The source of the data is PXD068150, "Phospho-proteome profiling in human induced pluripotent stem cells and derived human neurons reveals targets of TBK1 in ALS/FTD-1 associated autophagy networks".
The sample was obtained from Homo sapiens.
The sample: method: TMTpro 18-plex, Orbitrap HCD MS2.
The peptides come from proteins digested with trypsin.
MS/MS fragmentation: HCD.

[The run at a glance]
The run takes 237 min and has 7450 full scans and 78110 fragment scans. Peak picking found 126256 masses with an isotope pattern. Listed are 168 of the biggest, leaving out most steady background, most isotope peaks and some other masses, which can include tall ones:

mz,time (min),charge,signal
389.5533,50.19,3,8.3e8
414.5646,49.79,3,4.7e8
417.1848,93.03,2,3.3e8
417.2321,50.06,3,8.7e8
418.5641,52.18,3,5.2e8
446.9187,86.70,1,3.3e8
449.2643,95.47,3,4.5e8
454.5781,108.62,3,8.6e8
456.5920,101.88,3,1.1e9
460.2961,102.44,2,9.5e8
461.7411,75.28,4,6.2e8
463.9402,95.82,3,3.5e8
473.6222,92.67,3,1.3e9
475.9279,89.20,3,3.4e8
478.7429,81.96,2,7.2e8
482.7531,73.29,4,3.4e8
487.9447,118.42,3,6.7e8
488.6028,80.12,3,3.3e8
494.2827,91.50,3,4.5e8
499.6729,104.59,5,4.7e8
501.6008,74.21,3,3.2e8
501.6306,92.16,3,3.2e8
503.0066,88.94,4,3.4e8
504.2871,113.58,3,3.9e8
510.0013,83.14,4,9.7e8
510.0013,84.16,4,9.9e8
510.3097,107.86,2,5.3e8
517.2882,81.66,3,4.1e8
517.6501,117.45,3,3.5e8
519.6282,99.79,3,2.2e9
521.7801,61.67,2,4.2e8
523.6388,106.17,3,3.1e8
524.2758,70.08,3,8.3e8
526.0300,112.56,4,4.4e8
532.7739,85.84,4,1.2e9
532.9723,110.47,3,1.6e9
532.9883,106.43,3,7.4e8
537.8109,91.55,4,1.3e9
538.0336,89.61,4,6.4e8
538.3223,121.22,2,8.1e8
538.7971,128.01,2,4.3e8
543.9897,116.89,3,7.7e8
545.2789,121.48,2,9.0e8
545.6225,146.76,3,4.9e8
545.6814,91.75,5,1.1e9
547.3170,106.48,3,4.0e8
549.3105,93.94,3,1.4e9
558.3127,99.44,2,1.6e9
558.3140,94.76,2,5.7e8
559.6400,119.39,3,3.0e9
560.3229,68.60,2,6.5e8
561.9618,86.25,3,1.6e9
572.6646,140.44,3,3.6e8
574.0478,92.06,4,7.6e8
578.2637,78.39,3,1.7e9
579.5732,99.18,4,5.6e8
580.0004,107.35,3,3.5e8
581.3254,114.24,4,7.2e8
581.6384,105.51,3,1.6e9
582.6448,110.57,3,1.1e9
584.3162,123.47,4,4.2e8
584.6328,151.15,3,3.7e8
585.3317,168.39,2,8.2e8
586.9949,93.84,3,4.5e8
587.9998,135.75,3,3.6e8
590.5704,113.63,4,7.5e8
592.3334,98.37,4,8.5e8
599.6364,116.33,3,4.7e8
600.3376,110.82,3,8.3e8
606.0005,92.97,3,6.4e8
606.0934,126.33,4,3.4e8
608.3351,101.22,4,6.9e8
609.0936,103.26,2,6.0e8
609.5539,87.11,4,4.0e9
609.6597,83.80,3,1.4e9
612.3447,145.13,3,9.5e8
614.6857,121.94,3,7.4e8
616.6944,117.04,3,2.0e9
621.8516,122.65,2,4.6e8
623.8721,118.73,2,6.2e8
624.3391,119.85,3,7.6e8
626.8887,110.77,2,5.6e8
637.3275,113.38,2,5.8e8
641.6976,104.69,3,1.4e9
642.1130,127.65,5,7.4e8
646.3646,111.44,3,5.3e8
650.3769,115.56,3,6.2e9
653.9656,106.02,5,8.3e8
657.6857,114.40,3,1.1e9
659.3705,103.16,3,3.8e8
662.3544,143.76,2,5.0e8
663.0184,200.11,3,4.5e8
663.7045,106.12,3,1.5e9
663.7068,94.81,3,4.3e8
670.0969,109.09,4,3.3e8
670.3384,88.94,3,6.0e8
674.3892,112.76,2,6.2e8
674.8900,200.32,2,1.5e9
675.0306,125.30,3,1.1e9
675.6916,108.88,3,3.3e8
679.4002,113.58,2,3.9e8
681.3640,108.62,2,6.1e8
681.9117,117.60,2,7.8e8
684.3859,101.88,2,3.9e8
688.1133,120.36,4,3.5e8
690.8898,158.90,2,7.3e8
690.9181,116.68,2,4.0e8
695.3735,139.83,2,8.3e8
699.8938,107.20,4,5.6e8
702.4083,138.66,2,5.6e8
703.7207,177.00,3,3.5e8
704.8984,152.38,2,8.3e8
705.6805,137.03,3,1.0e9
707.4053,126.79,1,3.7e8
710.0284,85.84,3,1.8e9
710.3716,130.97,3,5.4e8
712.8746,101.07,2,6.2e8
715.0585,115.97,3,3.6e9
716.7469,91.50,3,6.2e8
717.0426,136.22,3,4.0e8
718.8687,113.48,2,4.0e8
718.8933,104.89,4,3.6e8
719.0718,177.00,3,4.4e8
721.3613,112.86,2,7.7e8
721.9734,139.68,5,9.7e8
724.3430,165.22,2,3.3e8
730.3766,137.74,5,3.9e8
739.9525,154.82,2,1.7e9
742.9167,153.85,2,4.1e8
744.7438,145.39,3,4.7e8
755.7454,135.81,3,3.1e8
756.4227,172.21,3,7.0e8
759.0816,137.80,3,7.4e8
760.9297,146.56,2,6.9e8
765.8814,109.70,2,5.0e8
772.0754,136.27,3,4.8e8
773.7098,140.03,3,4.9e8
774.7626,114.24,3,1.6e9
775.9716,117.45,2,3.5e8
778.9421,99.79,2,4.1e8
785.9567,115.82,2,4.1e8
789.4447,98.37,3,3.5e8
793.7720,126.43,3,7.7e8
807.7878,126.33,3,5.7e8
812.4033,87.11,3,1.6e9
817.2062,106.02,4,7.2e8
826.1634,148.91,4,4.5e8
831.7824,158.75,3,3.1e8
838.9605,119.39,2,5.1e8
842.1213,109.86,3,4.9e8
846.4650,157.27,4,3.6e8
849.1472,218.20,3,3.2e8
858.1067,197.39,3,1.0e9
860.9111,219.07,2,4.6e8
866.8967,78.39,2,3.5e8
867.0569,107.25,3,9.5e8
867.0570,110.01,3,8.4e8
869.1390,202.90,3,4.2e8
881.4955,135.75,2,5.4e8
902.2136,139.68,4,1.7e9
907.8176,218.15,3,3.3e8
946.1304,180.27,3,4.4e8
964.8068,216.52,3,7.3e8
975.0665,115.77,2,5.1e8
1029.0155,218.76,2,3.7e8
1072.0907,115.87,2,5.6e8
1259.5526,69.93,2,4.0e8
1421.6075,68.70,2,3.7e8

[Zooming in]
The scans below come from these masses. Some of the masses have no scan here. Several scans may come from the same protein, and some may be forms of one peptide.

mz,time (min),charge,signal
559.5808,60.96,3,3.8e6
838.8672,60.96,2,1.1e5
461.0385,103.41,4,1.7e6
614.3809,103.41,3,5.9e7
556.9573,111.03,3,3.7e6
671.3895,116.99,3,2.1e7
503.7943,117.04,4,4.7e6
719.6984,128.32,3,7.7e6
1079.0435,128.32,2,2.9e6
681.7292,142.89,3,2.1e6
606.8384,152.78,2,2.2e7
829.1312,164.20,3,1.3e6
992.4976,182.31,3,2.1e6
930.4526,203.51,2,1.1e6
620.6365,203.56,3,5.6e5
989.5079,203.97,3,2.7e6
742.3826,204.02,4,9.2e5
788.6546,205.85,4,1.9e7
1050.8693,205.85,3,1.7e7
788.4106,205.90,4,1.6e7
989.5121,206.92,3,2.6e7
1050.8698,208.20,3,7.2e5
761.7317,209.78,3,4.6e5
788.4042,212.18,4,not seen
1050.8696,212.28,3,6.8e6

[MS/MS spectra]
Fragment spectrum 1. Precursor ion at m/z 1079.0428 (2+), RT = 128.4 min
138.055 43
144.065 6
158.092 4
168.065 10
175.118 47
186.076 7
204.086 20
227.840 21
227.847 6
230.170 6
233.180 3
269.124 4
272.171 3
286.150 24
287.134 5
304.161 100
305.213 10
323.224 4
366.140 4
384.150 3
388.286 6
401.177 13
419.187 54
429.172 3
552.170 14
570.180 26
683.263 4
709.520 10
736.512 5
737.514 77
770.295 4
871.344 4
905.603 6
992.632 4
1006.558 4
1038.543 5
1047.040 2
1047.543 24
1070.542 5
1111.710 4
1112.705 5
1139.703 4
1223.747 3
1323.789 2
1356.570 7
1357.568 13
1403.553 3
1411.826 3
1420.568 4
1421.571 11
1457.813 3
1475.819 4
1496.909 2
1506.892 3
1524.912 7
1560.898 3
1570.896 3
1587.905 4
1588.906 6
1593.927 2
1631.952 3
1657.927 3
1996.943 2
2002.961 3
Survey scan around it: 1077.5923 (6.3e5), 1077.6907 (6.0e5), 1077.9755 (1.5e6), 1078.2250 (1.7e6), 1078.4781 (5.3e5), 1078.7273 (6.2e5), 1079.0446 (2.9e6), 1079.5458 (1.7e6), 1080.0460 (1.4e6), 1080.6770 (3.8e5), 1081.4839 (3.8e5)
Proposed peptide: [TMTpro]-K[TMTpro]PASFM[Oxidation]TSIC[Trioxidation]DER [good]
Source protein: ATP-citrate synthase (ACLY, P53396)
Peak labels: y1-NH3 (158.092), y1 (175.118), y2-H2O (286.150), y2-NH3 (287.134), y2 (304.161), cleaved tag (305.213), y3-H2O (401.177), y3 (419.187), y4-H2O (552.170), y4 (570.180), y5 (683.263), a1 (709.520), b1 (737.514), y6 (770.295), y7 (871.344), b3 (905.603), b4 (992.632), precursor-CH4SO(2+) (1047.040), a5 (1111.710), a5 isotope (1112.705), b5 (1139.703), b7-CH4SO (1323.789), y12-CH4SO (1356.570), y12-NH3 (1403.553), y12 (1420.568), b9 (1587.905), b9 isotope (1588.906)

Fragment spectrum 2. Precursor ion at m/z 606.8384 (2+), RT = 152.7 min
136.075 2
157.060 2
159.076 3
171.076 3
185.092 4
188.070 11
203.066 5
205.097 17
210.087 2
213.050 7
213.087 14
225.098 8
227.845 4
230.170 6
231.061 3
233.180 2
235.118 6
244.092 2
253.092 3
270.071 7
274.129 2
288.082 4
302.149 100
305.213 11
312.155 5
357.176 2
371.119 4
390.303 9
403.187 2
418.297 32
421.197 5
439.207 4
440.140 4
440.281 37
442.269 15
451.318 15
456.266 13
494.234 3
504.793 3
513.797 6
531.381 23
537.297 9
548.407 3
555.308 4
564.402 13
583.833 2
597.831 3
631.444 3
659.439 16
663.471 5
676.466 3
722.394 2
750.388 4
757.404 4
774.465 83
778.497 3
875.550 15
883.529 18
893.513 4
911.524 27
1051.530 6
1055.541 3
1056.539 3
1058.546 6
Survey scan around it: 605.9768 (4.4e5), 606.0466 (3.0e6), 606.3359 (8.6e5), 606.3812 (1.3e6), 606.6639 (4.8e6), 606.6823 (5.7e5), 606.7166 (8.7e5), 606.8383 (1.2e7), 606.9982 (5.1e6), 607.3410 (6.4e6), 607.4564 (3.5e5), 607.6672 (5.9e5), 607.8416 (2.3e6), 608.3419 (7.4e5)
Proposed peptide: [TMTpro]-LLQDHPW [firm]
Source protein: ATP-citrate synthase (ACLY, P53396)
Peak labels: y1 (205.097), int. DH-CO (225.098), int. HP (235.118), int. QD (244.092), int. DH (253.092), y2 (302.149), cleaved tag (305.213), int. LQD (357.176), a1 (390.303), b1 (418.297), y3-H2O (421.197), y3 (439.207), b5(2+) (456.266), int. LQDH (494.234), b6(2+) (504.793), b2 (531.381), precursor-H2O(2+) (597.831), a3 (631.444), b3 (659.439), b4 (774.465), a5 (883.529), b5-H2O (893.513), b5 (911.524)

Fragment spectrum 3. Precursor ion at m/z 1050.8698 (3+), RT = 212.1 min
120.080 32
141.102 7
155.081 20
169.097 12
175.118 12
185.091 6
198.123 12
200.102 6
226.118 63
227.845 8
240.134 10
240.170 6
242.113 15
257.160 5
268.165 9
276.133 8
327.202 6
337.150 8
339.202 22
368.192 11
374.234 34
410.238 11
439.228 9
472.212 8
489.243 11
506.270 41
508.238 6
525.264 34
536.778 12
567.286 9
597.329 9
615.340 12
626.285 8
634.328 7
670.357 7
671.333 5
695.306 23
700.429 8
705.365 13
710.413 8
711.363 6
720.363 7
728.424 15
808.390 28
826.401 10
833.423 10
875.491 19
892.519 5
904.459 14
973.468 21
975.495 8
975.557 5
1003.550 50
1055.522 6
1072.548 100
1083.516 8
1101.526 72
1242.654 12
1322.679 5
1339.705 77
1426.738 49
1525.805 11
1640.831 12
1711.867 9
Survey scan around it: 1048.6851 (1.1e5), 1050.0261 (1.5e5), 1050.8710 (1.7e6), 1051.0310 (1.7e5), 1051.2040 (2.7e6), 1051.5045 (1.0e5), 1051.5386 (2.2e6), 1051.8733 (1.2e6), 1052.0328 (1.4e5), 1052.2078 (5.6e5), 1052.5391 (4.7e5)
Proposed peptide: [TMTpro]-S[Phospho]PGSIFQPQLADVSPGLPAAQAQPSFR [firm]
Source protein: Cullin-7 (CUL7, Q14999)
Peak labels: imm(F) (120.080), int. PA-CO (141.102), int. PG (155.081), int. PA (169.097), y1 (175.118), int. SP (185.091), int. QP-CO (198.123), int. AQ (200.102), int. QP (226.118), int. PAA (240.134), int. PGS (242.113), int. PGL (268.165), int. FQ (276.133), int. PQL (339.202), int. PAAQ (368.192), int. PQLA (410.238), int. PAAQA (439.228), b1 (472.212), y4-NH3 (489.243), y4 (506.270), int. PQLAD (525.264), y10(2+) (536.778), int. PAAQAQ (567.286), b4-H3PO4 (615.340), b3 (626.285), y5 (634.328), y13(2+) (670.357), b4-H2O (695.306), y6 (705.365), b5-H3PO4 (728.424), b5-H2O (808.390), b5 (826.401), y7 (833.423), b6-H3PO4 (875.491), y8 (904.459), b6 (973.468), y9 (975.495), b7-H3PO4 (1003.550), y10-NH3 (1055.522), y10 (1072.548), b7-H2O (1083.516), b7 (1101.526), y12 (1242.654), y13-NH3 (1322.679), y13 (1339.705), y14 (1426.738), y15 (1525.805), y16 (1640.831), y17 (1711.867)

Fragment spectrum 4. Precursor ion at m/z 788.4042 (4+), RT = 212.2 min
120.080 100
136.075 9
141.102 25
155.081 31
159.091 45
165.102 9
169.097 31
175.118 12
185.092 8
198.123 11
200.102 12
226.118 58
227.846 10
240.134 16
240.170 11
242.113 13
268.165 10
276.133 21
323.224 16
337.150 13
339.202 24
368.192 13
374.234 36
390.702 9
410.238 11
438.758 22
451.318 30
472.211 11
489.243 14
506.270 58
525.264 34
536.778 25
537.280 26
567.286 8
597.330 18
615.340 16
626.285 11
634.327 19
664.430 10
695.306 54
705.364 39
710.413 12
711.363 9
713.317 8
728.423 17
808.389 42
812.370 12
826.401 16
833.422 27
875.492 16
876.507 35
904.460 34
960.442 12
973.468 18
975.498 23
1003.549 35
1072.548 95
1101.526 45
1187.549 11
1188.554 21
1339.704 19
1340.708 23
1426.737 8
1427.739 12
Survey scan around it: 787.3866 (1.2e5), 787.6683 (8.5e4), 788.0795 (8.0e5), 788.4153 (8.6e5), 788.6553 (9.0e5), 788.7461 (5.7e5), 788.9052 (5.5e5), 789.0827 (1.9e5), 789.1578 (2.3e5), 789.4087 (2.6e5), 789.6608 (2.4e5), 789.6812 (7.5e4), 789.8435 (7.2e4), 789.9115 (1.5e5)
Same neutral mass as scan 3, at another charge and at about the same time. Recurring here: that scan's y6, y7, y8, y9, y10, y10(2+), y13 and y14.
Proposed peptide: [TMTpro]-S[Phospho]PGSIFQPQLADVSPGLPAAQAQPSFR [firm]
Source protein: Cullin-7 (CUL7, Q14999)
Peak labels: imm(F) (120.080), int. PA-CO (141.102), int. PG (155.081), int. PA (169.097), y1 (175.118), int. SP (185.092), int. QP-CO (198.123), int. AQ (200.102), int. QP (226.118), int. PAA (240.134), int. PGS (242.113), int. PGL (268.165), int. FQ (276.133), int. PQL (339.202), int. PAAQ (368.192), int. PQLA (410.238), b1 (472.211), y4-NH3 (489.243), y4 (506.270), int. PQLAD (525.264), y10(2+) (536.778), y10(2+) isotope (537.280), int. PAAQAQ (567.286), b4-H3PO4 (615.340), b3 (626.285), y5 (634.327), b4-H2O (695.306), y6 (705.364), b4 (713.317), b5-H3PO4 (728.423), b5-H2O (808.389), b5 (826.401), y7 (833.422), b6-H3PO4 (875.492), y8 (904.460), b6 (973.468), y9 (975.498), b7-H3PO4 (1003.549), y10 (1072.548), b7 (1101.526), y13 (1339.704), y13 isotope (1340.708), y14 (1426.737), y14 isotope (1427.739)

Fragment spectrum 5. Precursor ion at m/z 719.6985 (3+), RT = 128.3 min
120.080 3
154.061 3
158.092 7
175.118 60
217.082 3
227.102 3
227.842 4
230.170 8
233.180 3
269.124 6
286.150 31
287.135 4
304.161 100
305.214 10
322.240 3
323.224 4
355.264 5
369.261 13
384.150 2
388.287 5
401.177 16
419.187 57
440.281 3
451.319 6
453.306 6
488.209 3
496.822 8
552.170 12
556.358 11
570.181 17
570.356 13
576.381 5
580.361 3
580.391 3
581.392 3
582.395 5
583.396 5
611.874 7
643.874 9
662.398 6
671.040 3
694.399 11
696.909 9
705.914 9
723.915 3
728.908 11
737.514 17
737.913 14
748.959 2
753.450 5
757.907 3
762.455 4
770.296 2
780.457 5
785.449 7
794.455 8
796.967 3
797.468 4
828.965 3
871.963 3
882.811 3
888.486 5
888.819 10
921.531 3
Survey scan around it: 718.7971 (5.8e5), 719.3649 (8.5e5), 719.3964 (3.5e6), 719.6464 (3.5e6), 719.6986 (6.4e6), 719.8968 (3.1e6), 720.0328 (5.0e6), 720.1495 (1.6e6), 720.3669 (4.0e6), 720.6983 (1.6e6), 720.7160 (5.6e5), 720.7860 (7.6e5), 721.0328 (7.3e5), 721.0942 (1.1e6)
The same neutral mass as scan 1, in a different charge state and at about the same time. The peaks in common include that scan's b1, y1, y2, y3, y4 and y6.
Proposed peptide: [TMTpro]-K[TMTpro]PASFM[Oxidation]TSIC[Trioxidation]DER [good]
Source protein: ATP-citrate synthase (ACLY, P53396)
Peak labels: imm(F) (120.080), y1-NH3 (158.092), y1 (175.118), y2-H2O (286.150), y2-NH3 (287.135), y2 (304.161), cleaved tag (305.214), b1(2+) (369.261), y3-H2O (401.177), y3 (419.187), b3(2+) (453.306), b4(2+) (496.822), y4-H2O (552.170), y4 (570.181), b5(2+) (570.356), b6(2+) (643.874), b7(2+) (694.399), b8-H2O(2+) (728.908), b1 (737.514), b8(2+) (737.913), y6 (770.296), b9-H2O(2+) (785.449), b9(2+) (794.455)

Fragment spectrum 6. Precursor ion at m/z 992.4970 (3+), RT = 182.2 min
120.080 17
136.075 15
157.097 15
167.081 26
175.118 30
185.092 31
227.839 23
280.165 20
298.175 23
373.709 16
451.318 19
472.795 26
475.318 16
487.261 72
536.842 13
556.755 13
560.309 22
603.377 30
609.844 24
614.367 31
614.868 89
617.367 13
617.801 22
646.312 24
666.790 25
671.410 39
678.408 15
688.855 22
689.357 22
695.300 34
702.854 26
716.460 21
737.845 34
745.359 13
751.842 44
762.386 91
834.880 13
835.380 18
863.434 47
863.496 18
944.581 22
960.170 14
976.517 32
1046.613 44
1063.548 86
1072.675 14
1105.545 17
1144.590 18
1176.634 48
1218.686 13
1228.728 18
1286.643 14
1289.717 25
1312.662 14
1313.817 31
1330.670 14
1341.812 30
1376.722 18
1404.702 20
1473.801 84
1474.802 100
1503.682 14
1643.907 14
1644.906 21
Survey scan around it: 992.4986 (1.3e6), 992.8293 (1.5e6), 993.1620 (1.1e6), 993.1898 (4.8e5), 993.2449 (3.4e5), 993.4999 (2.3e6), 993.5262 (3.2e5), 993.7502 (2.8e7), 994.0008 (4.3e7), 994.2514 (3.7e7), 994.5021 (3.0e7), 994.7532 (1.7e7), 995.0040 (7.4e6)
Proposed peptide: [TMTpro]-RSS[Phospho]EASQSDGLPSLLSLTPAQQYR [tentative]; else [TMTpro]-RS[Phospho]SEASQSDGLPSLLSLTPAQQYR [speculative]; else [TMTpro]-RSSEAS[Phospho]QSDGLPSLLSLTPAQQYR [speculative]
Source protein: Transcriptional activator GLI3 (GLI3, P10071)
Peak labels (first sequence): imm(Y) (136.075), int. PS-CO (157.097), int. PS-H2O (167.081), y1 (175.118), int. PS (185.092), int. LPS-H2O (280.165), int. LPS (298.175), b4-H3PO4(2+) (373.709), b7-H2O(2+) (556.755), b3-H3PO4 (617.367), b9-H3PO4(2+) (617.801), b10-H3PO4(2+) (646.312), b9(2+) (666.790), b10(2+) (695.300), b11-H3PO4(2+) (702.854), y6-NH3 (745.359), b11(2+) (751.842), y6 (762.386), b13-H2O(2+) (834.880), b13-H2O(2+) isotope (835.380), y7 (863.434), y8 (976.517), y9 (1063.548), y10 (1176.634), y11 (1289.717), b11-H3PO4 (1404.702), y13 (1473.801), y13 isotope (1474.802), y15 (1643.907), y15 isotope (1644.906)

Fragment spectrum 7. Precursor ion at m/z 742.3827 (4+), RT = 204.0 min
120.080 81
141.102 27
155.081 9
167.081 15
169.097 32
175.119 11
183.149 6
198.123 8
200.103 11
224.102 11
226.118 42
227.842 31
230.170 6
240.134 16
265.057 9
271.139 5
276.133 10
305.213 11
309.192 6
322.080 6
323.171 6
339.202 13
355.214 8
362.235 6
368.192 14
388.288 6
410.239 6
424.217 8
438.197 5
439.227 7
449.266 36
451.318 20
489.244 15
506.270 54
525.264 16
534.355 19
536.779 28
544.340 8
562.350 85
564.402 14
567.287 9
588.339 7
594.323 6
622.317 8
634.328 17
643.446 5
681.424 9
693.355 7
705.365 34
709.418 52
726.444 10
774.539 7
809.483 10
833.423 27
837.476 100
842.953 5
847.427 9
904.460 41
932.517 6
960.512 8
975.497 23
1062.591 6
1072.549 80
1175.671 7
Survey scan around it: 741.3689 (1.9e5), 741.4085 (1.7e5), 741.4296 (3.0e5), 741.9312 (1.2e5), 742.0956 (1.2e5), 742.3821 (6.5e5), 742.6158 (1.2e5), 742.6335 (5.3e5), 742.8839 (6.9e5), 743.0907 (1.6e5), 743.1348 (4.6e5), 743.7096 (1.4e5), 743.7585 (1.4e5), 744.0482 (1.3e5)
Compared with scan 3, the neutral mass is about 184.09 Da lighter. Recurring here: scan 3's y4, y5, y6, y7, y8, y9, y10 and y10(2+).
Proposed peptide: [TMTpro]-GSIFQPQLADVS[Phospho]PGLPAAQAQPSFR [firm]
Source protein: Cullin-7 (CUL7, Q14999)
Peak labels: imm(F) (120.080), int. PA-CO (141.102), int. PG (155.081), int. PA (169.097), y1 (175.119), int. QP-CO (198.123), int. AQ (200.103), int. QP (226.118), int. PAA (240.134), int. S[Phospho]P (265.057), int. AAQ (271.139), int. FQ (276.133), cleaved tag (305.213), int. S[Phospho]PG (322.080), int. PQL (339.202), b1 (362.235), int. PAAQ (368.192), int. PQLA (410.239), int. PAAQA (439.227), b2 (449.266), y4-NH3 (489.244), y4 (506.270), int. PQLAD (525.264), a3 (534.355), y10(2+) (536.779), b3-H2O (544.340), b3 (562.350), int. PAAQAQ (567.287), y5 (634.328), a4 (681.424), y6 (705.365), b4 (709.418), a5 (809.483), y7 (833.423), b5 (837.476), y17-H3PO4(2+) (847.427), y8 (904.460), y9 (975.497), b7 (1062.591), y10 (1072.549), b8 (1175.671)

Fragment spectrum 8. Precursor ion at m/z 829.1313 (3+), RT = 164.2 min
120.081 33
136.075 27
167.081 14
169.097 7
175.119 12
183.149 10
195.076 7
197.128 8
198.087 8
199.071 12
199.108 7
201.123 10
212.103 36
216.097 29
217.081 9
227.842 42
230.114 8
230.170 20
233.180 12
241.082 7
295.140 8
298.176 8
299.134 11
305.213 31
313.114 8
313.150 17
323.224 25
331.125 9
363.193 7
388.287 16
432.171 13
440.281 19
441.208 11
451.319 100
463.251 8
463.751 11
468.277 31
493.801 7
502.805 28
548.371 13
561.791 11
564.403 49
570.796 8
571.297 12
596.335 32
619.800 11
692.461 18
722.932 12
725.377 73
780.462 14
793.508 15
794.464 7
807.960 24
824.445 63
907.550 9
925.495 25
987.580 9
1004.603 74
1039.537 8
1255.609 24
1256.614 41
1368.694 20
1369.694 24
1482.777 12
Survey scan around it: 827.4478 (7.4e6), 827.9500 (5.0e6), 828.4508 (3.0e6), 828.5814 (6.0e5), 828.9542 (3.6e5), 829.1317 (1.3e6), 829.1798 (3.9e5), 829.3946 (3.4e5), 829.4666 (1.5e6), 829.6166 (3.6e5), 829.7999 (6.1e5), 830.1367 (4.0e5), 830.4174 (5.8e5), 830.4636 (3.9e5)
Proposed peptide: [TMTpro]-YQEVTNTDLIPNTQIK[TMTpro] [firm]
Source protein: TATA box-binding protein-associated factor RNA polymerase I subunit B (TAF1B, Q53T94)
Peak labels: imm(Y) (136.075), int. TN-H2O (198.087), int. TD-H2O (199.071), int. VT (201.123), int. PN (212.103), int. TN (216.097), int. TD (217.081), int. TQ (230.114), int. PNT-H2O (295.140), cleaved tag (305.213), int. NTD-H2O (313.114), int. PNT (313.150), int. NTD (331.125), int. TNTD (432.171), a1 (440.281), int. PNTQ (441.208), y1 (451.319), b1 (468.277), y6-H2O(2+) (493.801), y6(2+) (502.805), y2 (564.403), b2 (596.335), y3 (692.461), b3 (725.377), y4 (793.508), b4 (824.445), y5 (907.550), b5 (925.495), y6-NH3 (987.580), y6 (1004.603), b6 (1039.537), b8 (1255.609), b9 (1368.694), b9 isotope (1369.694)

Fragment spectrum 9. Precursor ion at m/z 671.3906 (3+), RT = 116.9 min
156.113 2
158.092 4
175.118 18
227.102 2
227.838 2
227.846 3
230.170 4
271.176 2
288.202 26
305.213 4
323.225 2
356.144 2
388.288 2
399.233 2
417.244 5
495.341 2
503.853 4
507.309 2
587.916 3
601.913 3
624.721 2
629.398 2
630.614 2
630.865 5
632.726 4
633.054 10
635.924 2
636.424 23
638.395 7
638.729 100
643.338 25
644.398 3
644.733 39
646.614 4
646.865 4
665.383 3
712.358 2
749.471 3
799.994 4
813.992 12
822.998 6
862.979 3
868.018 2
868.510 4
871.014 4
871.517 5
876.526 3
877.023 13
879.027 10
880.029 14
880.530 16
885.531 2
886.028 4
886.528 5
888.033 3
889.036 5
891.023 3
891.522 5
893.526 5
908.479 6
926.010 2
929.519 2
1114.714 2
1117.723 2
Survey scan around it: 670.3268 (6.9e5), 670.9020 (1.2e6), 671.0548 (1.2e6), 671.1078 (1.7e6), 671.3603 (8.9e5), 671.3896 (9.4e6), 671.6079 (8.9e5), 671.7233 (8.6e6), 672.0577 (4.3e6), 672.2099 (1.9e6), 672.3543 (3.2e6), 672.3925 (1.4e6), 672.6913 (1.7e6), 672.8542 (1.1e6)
Proposed peptide: [TMTpro]-K[TMTpro]LRPVS[Phospho]PEEIR [firm]
Source protein: Protein spire homolog 1 (SPIRE1, Q08AE8)
Peak labels: y1-NH3 (158.092), y1 (175.118), int. PE (227.102), y2-NH3 (271.176), y2 (288.202), cleaved tag (305.213), int. PEE (356.144), y3-H2O (399.233), y3 (417.244), b3-NH3(2+) (495.341), b3(2+) (503.853), b5(2+) (601.913), b6-H3PO4(2+) (636.424), precursor-H3PO4(3+) (638.729), y5 (643.338), precursor-H2O(3+) (665.383), y6-H3PO4 (712.358), b8-H3PO4(2+) (749.471), b9-H3PO4(2+) (813.992), b9(2+) (862.979), y8-H3PO4 (908.479)

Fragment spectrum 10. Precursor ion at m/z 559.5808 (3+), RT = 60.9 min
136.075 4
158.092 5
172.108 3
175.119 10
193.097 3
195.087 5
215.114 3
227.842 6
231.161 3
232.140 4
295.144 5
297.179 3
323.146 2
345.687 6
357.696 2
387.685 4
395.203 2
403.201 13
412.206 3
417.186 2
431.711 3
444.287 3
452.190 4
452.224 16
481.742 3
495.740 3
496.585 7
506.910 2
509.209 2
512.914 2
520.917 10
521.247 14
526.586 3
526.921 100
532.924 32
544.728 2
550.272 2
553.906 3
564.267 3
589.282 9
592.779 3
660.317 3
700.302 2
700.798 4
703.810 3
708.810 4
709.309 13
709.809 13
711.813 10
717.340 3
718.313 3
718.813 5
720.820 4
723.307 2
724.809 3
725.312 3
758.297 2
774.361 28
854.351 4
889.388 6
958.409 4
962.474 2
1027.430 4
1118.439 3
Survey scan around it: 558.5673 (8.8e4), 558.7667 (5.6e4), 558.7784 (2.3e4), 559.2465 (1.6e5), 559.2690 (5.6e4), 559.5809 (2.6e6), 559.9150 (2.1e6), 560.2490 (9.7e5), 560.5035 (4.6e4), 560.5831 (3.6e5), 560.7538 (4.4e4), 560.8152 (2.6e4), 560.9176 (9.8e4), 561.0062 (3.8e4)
Proposed peptide: [TMTpro]-RC[Carbamidomethyl]S[Phospho]DGGAHGYGR [firm]
Source protein: Transcriptional activator GLI3 (GLI3, P10071)
Peak labels: imm(Y) (136.075), y1-NH3 (158.092), y1 (175.119), int. HG (195.087), y2-NH3 (215.114), b1(2+) (231.161), y2 (232.140), y5(2+) (295.144), int. GGAH (323.146), b3-H3PO4(2+) (345.687), y8(2+) (387.685), y3 (395.203), b4-H3PO4(2+) (403.201), b5-H3PO4(2+) (431.711), b4(2+) (452.190), y4 (452.224), b7-H3PO4(2+) (495.740), b6(2+) (509.209), precursor-H3PO4(3+) (526.921), b7(2+) (544.728), precursor-NH3(3+) (553.906), b8-H3PO4(2+) (564.267), y5 (589.282), b9-H3PO4(2+) (592.779), y6 (660.317), y7 (717.340), y8 (774.361), y9 (889.388), y10-H3PO4 (958.409), y11-H3PO4 (1118.439)

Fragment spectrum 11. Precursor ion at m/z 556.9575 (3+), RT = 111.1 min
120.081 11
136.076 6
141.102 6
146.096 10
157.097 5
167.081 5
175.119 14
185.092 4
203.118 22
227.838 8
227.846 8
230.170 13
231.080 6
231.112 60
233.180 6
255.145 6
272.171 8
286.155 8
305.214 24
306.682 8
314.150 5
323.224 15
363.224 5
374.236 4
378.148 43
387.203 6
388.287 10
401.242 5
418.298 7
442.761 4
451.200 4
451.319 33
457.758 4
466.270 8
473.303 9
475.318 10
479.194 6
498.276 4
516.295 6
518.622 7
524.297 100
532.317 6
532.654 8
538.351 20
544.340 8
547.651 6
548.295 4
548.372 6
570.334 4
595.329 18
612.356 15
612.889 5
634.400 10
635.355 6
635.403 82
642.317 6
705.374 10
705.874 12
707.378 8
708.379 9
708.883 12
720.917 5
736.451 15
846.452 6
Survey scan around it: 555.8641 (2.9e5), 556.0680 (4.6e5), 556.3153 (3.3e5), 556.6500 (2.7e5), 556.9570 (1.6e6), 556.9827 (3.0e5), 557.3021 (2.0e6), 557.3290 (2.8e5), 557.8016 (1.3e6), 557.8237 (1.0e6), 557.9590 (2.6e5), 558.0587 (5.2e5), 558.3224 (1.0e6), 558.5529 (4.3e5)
Proposed peptide: [TMTpro]-IGC[Carbamidomethyl]QT[Phospho]LPSRPR [firm]
Source protein: Isoform 2 of Protein TANC2 (TANC2, Q9HCD6-2)
Peak labels: y1 (175.119), y2-NH3 (255.145), y2 (272.171), cleaved tag (305.214), y5(2+) (306.682), y6(2+) (363.224), b1 (418.298), b2 (475.318), y4-NH3 (498.276), precursor-H3PO4(3+) (524.297), y5-NH3 (595.329), y5 (612.356), b3 (635.355), b5-H3PO4 (846.452)

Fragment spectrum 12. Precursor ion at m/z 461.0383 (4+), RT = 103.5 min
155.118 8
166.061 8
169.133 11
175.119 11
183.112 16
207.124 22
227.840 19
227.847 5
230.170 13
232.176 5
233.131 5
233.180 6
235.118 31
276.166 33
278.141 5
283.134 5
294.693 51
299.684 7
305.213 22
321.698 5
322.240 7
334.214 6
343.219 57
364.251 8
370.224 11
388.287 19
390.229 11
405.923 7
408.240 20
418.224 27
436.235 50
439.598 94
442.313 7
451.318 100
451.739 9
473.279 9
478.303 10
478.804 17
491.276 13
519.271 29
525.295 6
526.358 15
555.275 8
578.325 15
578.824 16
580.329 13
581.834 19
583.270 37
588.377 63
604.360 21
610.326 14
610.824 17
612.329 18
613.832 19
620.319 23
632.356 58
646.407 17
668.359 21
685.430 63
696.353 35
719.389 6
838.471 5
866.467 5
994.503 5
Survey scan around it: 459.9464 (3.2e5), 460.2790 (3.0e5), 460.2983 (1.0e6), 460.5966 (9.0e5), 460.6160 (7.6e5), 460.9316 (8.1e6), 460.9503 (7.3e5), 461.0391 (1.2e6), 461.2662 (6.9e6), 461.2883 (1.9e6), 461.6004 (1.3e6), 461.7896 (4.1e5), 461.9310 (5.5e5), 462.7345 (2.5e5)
Proposed peptide: [TMTpro]-ADEVAPAK[TMTpro]K[TMTpro] [good]
Source protein: ATP-citrate synthase (ACLY, P53396)
Peak labels: cleaved tag (305.213), y2(2+) (442.313), y1 (451.318), b2 (491.276), y4(2+) (526.358), b3 (620.319), b4 (719.389)

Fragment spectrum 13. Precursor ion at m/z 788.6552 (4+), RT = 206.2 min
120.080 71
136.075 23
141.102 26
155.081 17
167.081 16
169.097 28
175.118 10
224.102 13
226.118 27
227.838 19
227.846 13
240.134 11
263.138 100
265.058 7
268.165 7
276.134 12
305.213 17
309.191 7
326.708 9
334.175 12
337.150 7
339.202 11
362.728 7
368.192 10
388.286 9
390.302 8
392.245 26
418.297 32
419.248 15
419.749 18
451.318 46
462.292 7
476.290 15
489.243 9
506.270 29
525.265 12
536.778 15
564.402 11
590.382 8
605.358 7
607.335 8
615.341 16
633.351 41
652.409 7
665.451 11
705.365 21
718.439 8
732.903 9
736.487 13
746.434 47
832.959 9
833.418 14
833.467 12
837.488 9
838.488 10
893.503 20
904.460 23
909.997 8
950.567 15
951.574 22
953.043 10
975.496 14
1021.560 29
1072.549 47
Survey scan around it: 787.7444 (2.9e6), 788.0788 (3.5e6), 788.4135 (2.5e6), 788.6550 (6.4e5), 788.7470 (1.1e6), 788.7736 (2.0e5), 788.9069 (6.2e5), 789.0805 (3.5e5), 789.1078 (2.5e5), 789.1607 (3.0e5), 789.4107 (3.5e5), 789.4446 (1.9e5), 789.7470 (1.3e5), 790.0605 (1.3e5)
Proposed peptide: [TMTpro]-SPGSIFQPQLADVS[Phospho]PGLPAAQAQPSFR picked at isotope +1 [good]
Source protein: Cullin-7 (CUL7, Q14999)
Peak labels: imm(F) (120.080), y1 (175.118), int. PAA (240.134), int. PGL (268.165), cleaved tag (305.213), int. PQL (339.202), int. PAAQ (368.192), b1 (392.245), y4-NH3 (489.243), y4 (506.270), int. PQLAD (525.265), y10(2+) (536.778), a4 (605.358), b4-H2O (615.341), b4 (633.351), y6 (705.365), a5 (718.439), b5 (746.434), y7 (833.418), b6 (893.503), y8 (904.460), y9 (975.496), b7 (1021.560), y10 (1072.549)

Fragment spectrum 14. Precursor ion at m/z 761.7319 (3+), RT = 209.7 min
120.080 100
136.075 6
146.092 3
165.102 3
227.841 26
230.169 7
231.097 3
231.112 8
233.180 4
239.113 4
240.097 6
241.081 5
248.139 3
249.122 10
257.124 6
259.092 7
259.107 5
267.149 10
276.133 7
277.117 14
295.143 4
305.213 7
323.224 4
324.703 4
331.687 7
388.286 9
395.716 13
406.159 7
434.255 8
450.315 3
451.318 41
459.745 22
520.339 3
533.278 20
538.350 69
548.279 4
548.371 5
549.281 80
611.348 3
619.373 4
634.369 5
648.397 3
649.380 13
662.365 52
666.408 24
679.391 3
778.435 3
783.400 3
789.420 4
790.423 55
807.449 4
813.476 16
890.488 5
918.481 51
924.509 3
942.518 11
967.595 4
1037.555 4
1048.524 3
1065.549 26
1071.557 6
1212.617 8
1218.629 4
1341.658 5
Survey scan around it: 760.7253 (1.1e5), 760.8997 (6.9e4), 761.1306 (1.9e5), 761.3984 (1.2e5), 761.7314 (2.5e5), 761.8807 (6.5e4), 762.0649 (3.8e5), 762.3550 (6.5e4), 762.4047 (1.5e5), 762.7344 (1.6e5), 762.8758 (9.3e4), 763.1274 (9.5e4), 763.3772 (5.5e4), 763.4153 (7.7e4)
Proposed peptide: [TMTpro]-EDIQQFFEEFQSK[TMTpro] [firm]
Source protein: Putative E3 ubiquitin-protein ligase UBR7 (UBR7, Q8N806)
Peak labels: imm(F) (120.080), int. EE-CO (231.097), int. EE-H2O (241.081), int. QF-CO (248.139), int. FE-CO (249.122), int. QQ (257.124), int. EE (259.092), int. FE-H2O (259.107), int. FF-CO (267.149), int. QF (276.133), int. FE (277.117), int. FF (295.143), cleaved tag (305.213), y3-H2O(2+) (324.703), int. FEE (406.159), b1 (434.255), y1 (451.318), y2-H2O (520.339), y2 (538.350), b2 (549.281), a3 (634.369), y3-H2O (648.397), y3-NH3 (649.380), b3 (662.365), y3 (666.408), b4 (790.423), y4 (813.476), a5 (890.488), b5 (918.481), y5-H2O (924.509), y5 (942.518), a6 (1037.555), b6-NH3 (1048.524), b6 (1065.549), y6 (1071.557), b7 (1212.617), y7 (1218.629), b8 (1341.658)

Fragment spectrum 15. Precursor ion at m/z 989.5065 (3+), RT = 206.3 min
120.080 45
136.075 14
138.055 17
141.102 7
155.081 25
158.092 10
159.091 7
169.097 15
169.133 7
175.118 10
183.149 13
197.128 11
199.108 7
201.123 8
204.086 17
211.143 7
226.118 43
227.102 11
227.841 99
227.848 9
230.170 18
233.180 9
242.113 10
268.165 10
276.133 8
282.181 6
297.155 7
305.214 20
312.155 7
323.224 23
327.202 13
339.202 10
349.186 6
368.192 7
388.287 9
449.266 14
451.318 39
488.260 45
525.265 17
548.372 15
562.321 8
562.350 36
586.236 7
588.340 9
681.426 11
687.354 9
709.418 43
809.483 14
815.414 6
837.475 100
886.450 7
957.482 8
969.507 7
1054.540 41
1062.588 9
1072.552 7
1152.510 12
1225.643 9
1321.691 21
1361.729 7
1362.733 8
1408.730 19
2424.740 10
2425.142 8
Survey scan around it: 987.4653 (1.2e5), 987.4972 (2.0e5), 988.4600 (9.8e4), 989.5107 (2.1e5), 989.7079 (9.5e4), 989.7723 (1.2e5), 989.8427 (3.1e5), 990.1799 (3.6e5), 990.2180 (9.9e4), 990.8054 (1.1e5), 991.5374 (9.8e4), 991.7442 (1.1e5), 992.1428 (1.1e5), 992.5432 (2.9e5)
The same neutral mass as scan 7, in a different charge state, but 2 min later. A modification may sit on another residue here, which would move the fragments between the two sites. The peaks in common include scan 7's b2, b3, b4, b5, b7 and y1.
Proposed peptide: [TMTpro]-GSIFQPQLADVSPGLPAAQAQPS[Phospho]FR [firm]
Source protein: Cullin-7 (CUL7, Q14999)
Peak labels: imm(F) (120.080), int. PA-CO (141.102), int. PG (155.081), y1-NH3 (158.092), int. PA (169.097), y1 (175.118), int. LP-CO (183.149), int. SI (201.123), int. LP (211.143), int. QP (226.118), int. SPG (242.113), int. PGL (268.165), int. FQ (276.133), int. LPA (282.181), int. AQP (297.155), cleaved tag (305.214), int. PQL (339.202), int. PAAQ (368.192), b2 (449.266), y4-H3PO4 (488.260), int. PQLAD (525.265), b3 (562.350), y4 (586.236), a4 (681.426), y6-H3PO4 (687.354), b4 (709.418), a5 (809.483), y7-H3PO4 (815.414), b5 (837.475), y8-H3PO4 (886.450), y9-H3PO4 (957.482), y10-H3PO4 (1054.540), b7 (1062.588), y10 (1152.510), y13-H3PO4 (1321.691), b10 (1361.729), b10 isotope (1362.733), y14-H3PO4 (1408.730)

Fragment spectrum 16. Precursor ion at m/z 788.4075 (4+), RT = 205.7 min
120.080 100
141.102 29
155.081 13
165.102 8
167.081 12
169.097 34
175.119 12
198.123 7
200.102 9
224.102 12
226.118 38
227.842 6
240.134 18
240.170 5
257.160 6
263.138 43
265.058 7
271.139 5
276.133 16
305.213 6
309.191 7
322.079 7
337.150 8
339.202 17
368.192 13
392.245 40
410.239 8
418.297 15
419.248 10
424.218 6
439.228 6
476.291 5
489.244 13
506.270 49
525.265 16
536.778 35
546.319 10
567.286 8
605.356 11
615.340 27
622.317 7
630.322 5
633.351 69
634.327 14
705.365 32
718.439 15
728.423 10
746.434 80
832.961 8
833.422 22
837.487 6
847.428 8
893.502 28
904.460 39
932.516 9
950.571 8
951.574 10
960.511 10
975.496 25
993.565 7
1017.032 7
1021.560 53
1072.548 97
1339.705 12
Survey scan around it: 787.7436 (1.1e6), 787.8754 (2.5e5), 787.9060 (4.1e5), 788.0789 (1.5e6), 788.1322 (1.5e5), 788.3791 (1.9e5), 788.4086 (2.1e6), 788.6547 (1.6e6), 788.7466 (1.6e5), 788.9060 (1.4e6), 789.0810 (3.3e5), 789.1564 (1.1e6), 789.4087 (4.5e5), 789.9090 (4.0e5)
Same precursor as scan 4, but 6 min earlier. A modification may sit on another residue here, which would move the fragments between the two sites. Shared peaks include that scan's y5, y6, y7, y8, y9, y10, y10(2+) and y13.
Proposed peptide: [TMTpro]-SPGSIFQPQLADVS[Phospho]PGLPAAQAQPSFR [firm]
Source protein: Cullin-7 (CUL7, Q14999)
Peak labels: imm(F) (120.080), int. PA-CO (141.102), int. PG (155.081), int. PA (169.097), y1 (175.119), int. QP-CO (198.123), int. AQ (200.102), int. QP (226.118), int. PAA (240.134), int. S[Phospho]P (265.058), int. AAQ (271.139), int. FQ (276.133), cleaved tag (305.213), int. S[Phospho]PG (322.079), int. PQL (339.202), int. PAAQ (368.192), b1 (392.245), int. PQLA (410.239), int. PAAQA (439.228), y4-NH3 (489.244), y4 (506.270), int. PQLAD (525.265), y10(2+) (536.778), b3 (546.319), int. PAAQAQ (567.286), a4 (605.356), b4-H2O (615.340), int. PGSIFQ (630.322), b4 (633.351), y5 (634.327), y6 (705.365), a5 (718.439), b5-H2O (728.423), b5 (746.434), y7 (833.422), y17-H3PO4(2+) (847.428), b6 (893.502), y8 (904.460), y9 (975.496), a7 (993.565), b7 (1021.560), y10 (1072.548), y13 (1339.705)

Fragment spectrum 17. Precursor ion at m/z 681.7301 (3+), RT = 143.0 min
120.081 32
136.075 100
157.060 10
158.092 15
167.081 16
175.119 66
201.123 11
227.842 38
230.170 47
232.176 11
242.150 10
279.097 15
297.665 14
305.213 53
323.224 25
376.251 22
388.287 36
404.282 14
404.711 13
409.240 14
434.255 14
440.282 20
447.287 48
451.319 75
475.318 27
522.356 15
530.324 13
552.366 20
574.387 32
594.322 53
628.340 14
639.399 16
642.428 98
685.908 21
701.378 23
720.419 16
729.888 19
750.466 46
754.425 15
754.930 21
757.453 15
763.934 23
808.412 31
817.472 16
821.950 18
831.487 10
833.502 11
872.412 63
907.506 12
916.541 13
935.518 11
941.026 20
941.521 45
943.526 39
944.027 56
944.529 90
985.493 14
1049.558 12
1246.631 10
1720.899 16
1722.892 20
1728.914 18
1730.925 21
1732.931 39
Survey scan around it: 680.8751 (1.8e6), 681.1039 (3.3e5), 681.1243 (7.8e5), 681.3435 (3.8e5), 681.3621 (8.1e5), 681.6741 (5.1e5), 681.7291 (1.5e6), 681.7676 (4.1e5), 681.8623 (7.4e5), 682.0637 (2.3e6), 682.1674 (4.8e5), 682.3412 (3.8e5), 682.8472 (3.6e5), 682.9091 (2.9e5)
Proposed peptide: [TMTpro]-EQK[TMTpro]YEDGIALLR [firm]
Source protein: Anaphase-promoting complex subunit 7 (ANAPC7, Q9UJX3)
Peak labels: imm(Y) (136.075), y1-NH3 (158.092), y1 (175.119), int. GIA (242.150), cleaved tag (305.213), b1 (434.255), y6 (642.428), b6(2+) (701.378), b7(2+) (729.888), y7 (757.453), b9(2+) (821.950), y9 (1049.558)

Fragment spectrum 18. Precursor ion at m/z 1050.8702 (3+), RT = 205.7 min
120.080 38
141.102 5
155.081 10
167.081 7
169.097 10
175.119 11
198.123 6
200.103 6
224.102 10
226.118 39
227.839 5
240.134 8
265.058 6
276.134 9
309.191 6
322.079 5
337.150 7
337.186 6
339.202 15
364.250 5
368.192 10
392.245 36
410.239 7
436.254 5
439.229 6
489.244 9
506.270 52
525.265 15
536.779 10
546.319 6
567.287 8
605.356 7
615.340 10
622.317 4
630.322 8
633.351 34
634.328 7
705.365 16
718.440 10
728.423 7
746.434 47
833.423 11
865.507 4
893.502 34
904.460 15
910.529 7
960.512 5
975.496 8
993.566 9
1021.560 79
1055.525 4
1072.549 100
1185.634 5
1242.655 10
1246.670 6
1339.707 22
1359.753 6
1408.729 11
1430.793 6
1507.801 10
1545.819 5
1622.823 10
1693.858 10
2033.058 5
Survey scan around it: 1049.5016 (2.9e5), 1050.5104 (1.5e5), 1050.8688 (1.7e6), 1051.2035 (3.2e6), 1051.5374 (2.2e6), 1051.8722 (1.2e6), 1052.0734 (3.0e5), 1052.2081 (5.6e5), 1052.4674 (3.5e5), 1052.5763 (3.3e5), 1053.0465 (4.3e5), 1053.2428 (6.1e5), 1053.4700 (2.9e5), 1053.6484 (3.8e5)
Same neutral mass as scan 4, at another charge, but 6 min earlier. A modification may sit on another residue here, which would move the fragments between the two sites. Shared peaks include scan 4's y5, y6, y7, y8, y9, y10, y10(2+) and y13.
Proposed peptide: [TMTpro]-SPGSIFQPQLADVS[Phospho]PGLPAAQAQPSFR [firm]
Source protein: Cullin-7 (CUL7, Q14999)
Peak labels: imm(F) (120.080), int. PA-CO (141.102), int. PG (155.081), int. PA (169.097), y1 (175.119), int. QP-CO (198.123), int. AQ (200.103), int. QP (226.118), int. PAA (240.134), int. S[Phospho]P (265.058), int. FQ (276.134), int. S[Phospho]PG (322.079), int. PQL (339.202), a1 (364.250), int. PAAQ (368.192), b1 (392.245), int. PQLA (410.239), int. PGLPA (436.254), int. PAAQA (439.229), y4-NH3 (489.244), y4 (506.270), int. PQLAD (525.265), y10(2+) (536.779), b3 (546.319), int. PAAQAQ (567.287), a4 (605.356), b4-H2O (615.340), int. PGSIFQ (630.322), b4 (633.351), y5 (634.328), y6 (705.365), a5 (718.440), b5-H2O (728.423), b5 (746.434), y7 (833.423), a6 (865.507), b6 (893.502), y8 (904.460), y9 (975.496), a7 (993.566), b7 (1021.560), y10-NH3 (1055.525), y10 (1072.549), y11 (1185.634), y12 (1242.655), b9 (1246.670), y13 (1339.707), b10 (1359.753), y14-H3PO4 (1408.729), b11 (1430.793), y15-H3PO4 (1507.801), b12 (1545.819), y16-H3PO4 (1622.823), y17-H3PO4 (1693.858)

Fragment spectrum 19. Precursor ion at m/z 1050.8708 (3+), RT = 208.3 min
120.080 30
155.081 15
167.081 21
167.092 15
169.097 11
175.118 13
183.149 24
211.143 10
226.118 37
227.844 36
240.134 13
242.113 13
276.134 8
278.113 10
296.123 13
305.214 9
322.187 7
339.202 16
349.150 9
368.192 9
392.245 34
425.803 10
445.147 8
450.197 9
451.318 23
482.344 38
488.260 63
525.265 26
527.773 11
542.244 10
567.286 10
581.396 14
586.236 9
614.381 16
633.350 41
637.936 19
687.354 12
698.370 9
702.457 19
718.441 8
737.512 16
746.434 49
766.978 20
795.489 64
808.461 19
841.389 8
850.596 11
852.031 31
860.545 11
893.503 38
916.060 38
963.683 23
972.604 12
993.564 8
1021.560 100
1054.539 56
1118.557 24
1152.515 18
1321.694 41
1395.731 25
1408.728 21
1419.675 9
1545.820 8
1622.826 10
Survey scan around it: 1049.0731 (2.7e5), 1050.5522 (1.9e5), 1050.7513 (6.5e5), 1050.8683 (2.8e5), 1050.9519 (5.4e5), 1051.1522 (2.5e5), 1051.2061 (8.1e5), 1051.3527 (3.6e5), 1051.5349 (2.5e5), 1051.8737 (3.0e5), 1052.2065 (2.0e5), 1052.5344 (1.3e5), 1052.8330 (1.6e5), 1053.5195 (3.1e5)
Same precursor as scan 18, but 3 min later. A modification may sit on another residue here, which would move the fragments between the two sites. Shared peaks include that scan's b1, b4, b5, b6, b7, b12 and y1.
Proposed peptide: [TMTpro]-SPGSIFQPQLADVSPGLPAAQAQPS[Phospho]FR [firm]
Source protein: Cullin-7 (CUL7, Q14999)
Peak labels: imm(F) (120.080), int. PG (155.081), int. PA (169.097), y1 (175.118), int. LP-CO (183.149), int. LP (211.143), int. QP (226.118), int. PAA (240.134), int. PGS (242.113), int. FQ (276.134), cleaved tag (305.214), y2 (322.187), int. PQL (339.202), int. PAAQ (368.192), b1 (392.245), y4-H3PO4 (488.260), int. PQLAD (525.265), y10-H3PO4(2+) (527.773), int. PAAQAQ (567.286), y4 (586.236), b4 (633.350), y6-H3PO4 (687.354), a5 (718.441), b5 (746.434), b6 (893.503), a7 (993.564), b7 (1021.560), y10-H3PO4 (1054.539), y10 (1152.515), y13-H3PO4 (1321.694), y14-H3PO4 (1408.728), y13 (1419.675), b12 (1545.820), y16-H3PO4 (1622.826)

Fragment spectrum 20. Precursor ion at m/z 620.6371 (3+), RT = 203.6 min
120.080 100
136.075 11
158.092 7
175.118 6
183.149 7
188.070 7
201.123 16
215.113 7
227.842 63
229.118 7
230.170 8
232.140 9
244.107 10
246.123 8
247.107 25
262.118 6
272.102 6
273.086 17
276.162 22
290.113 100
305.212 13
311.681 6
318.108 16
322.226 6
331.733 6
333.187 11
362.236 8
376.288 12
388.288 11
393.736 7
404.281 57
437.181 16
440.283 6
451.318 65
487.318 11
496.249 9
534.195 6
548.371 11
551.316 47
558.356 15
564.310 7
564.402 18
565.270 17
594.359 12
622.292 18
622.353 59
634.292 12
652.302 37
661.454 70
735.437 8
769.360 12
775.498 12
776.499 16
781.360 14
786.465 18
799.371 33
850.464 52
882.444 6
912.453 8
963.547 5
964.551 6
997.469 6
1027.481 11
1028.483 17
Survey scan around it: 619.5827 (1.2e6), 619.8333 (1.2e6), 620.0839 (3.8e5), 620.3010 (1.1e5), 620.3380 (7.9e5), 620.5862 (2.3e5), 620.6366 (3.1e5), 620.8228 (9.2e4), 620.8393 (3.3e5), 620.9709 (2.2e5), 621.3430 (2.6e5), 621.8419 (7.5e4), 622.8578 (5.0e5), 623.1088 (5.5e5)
Proposed peptide: [TMTpro]-VM[Oxidation]ALDIFSS[Phospho]YTGR [good]; else [TMTpro]-VM[Oxidation]ALDIFS[Phospho]SYTGR [speculative]
Source protein: Multiple PDZ domain protein (MPDZ, O75970)
Peak labels (first sequence): imm(F) (120.080), imm(Y) (136.075), y1-NH3 (158.092), y1 (175.118), int. LD-CO (201.123), y2-NH3 (215.113), int. LD (229.118), y2 (232.140), cleaved tag (305.212), y3 (333.187), a1 (376.288), b1 (404.281), b2-CH4SO (487.318), y4 (496.249), b2 (551.316), b3-CH4SO (558.356), y5-H3PO4 (565.270), a3 (594.359), b3 (622.353), y6-H3PO4 (652.302), b4 (735.437), b5-CH4SO (786.465), y7-H3PO4 (799.371), b5 (850.464), y8-H3PO4 (912.453), b6 (963.547), b6 isotope (964.551), y9-H3PO4 (1027.481)

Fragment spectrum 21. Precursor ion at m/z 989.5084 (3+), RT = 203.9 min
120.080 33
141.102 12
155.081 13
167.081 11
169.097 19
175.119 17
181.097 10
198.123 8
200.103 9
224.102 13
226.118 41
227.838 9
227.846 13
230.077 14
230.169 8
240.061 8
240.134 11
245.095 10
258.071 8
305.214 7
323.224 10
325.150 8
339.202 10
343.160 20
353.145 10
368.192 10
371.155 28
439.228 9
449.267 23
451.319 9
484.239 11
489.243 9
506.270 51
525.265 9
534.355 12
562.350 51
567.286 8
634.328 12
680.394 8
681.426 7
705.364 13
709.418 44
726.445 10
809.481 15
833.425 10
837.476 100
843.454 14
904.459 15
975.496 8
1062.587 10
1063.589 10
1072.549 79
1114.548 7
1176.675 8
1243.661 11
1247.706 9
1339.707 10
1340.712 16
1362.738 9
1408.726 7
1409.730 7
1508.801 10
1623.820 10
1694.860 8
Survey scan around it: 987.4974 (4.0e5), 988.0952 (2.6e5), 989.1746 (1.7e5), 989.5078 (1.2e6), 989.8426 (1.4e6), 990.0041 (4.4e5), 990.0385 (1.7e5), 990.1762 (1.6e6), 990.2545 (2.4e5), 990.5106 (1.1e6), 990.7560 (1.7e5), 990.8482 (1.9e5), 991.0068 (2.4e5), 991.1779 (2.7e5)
The same neutral mass as scan 7, at another charge and at about the same time. The peaks in common include that scan's y1, y4, y5, y6, y7, y8, y9 and y10.
Proposed peptide: [TMTpro]-GSIFQPQLADVS[Phospho]PGLPAAQAQPSFR [firm]
Source protein: Cullin-7 (CUL7, Q14999)
Peak labels: imm(F) (120.080), int. PA-CO (141.102), int. PG (155.081), int. PA (169.097), y1 (175.119), int. QP-CO (198.123), int. AQ (200.103), int. QP (226.118), int. PAA (240.134), cleaved tag (305.214), int. PQL (339.202), int. PAAQ (368.192), int. PAAQA (439.228), b2 (449.267), y4-NH3 (489.243), y4 (506.270), int. PQLAD (525.265), a3 (534.355), b3 (562.350), int. PAAQAQ (567.286), y5 (634.328), a4 (681.426), y6 (705.364), b4 (709.418), a5 (809.481), y7 (833.425), b5 (837.476), y8 (904.459), y9 (975.496), b7 (1062.587), b7 isotope (1063.589), y10 (1072.549), y13 (1339.707), y14-H3PO4 (1408.726), y14-H3PO4 isotope (1409.730)

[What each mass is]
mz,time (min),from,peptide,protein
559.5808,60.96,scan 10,[TMTpro]-RC[Carbamidomethyl]S[Phospho]DGGAHGYGR,GLI3
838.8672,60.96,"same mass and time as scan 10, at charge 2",[TMTpro]-RC[Carbamidomethyl]S[Phospho]DGGAHGYGR,GLI3
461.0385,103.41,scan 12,[TMTpro]-ADEVAPAK[TMTpro]K[TMTpro],ACLY
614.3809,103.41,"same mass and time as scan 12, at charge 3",[TMTpro]-ADEVAPAK[TMTpro]K[TMTpro],ACLY
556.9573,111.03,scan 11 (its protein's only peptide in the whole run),[TMTpro]-IGC[Carbamidomethyl]QT[Phospho]LPSRPR,TANC2 (rests on one peptide)
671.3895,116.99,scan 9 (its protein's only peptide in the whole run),[TMTpro]-K[TMTpro]LRPVS[Phospho]PEEIR,SPIRE1 (rests on one peptide)
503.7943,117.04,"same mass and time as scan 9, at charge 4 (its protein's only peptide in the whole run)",[TMTpro]-K[TMTpro]LRPVS[Phospho]PEEIR,SPIRE1 (rests on one peptide)
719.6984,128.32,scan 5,[TMTpro]-K[TMTpro]PASFM[Oxidation]TSIC[Trioxidation]DER,ACLY
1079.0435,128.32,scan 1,[TMTpro]-K[TMTpro]PASFM[Oxidation]TSIC[Trioxidation]DER,ACLY
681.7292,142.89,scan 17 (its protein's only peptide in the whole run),[TMTpro]-EQK[TMTpro]YEDGIALLR,ANAPC7 (rests on one peptide)
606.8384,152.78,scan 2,[TMTpro]-LLQDHPW,ACLY
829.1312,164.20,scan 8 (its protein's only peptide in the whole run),[TMTpro]-YQEVTNTDLIPNTQIK[TMTpro],TAF1B (rests on one peptide)
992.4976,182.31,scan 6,[TMTpro]-RSS[Phospho]EASQSDGLPSLLSLTPAQQYR (site uncertain),GLI3
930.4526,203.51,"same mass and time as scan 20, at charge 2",[TMTpro]-VM[Oxidation]ALDIFSS[Phospho]YTGR (site uncertain),MPDZ
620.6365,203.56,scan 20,[TMTpro]-VM[Oxidation]ALDIFSS[Phospho]YTGR (site uncertain),MPDZ
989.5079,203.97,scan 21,[TMTpro]-GSIFQPQLADVS[Phospho]PGLPAAQAQPSFR,CUL7
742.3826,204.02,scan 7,[TMTpro]-GSIFQPQLADVS[Phospho]PGLPAAQAQPSFR,CUL7
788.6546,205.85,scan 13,[TMTpro]-SPGSIFQPQLADVS[Phospho]PGLPAAQAQPSFR picked at isotope +1,CUL7
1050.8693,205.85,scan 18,[TMTpro]-SPGSIFQPQLADVS[Phospho]PGLPAAQAQPSFR,CUL7
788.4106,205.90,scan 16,[TMTpro]-SPGSIFQPQLADVS[Phospho]PGLPAAQAQPSFR,CUL7
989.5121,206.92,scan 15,[TMTpro]-GSIFQPQLADVSPGLPAAQAQPS[Phospho]FR,CUL7
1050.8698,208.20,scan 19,[TMTpro]-SPGSIFQPQLADVSPGLPAAQAQPS[Phospho]FR,CUL7
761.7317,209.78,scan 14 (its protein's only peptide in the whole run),[TMTpro]-EDIQQFFEEFQSK[TMTpro],UBR7 (rests on one peptide)
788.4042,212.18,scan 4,[TMTpro]-S[Phospho]PGSIFQPQLADVSPGLPAAQAQPSFR,CUL7
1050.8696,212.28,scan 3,[TMTpro]-S[Phospho]PGSIFQPQLADVSPGLPAAQAQPSFR,CUL7

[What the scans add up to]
- Scans 1, 2, 5 and 12: 3 peptides of ATP-citrate synthase (ACLY, P53396). These scans cover residues 43-49, 461-469 and 836-848 of its 1101 residues.
- Scans 3, 4, 7, 13, 15, 16, 18, 19 and 21: 2 peptides of Cullin-7 (CUL7, Q14999). These scans cover residues 326-352 of its 1698 residues.
- Scans 6 and 10: 2 peptides of Transcriptional activator GLI3 (GLI3, P10071). These scans cover residues 905-928 and 978-989 of its 1580 residues.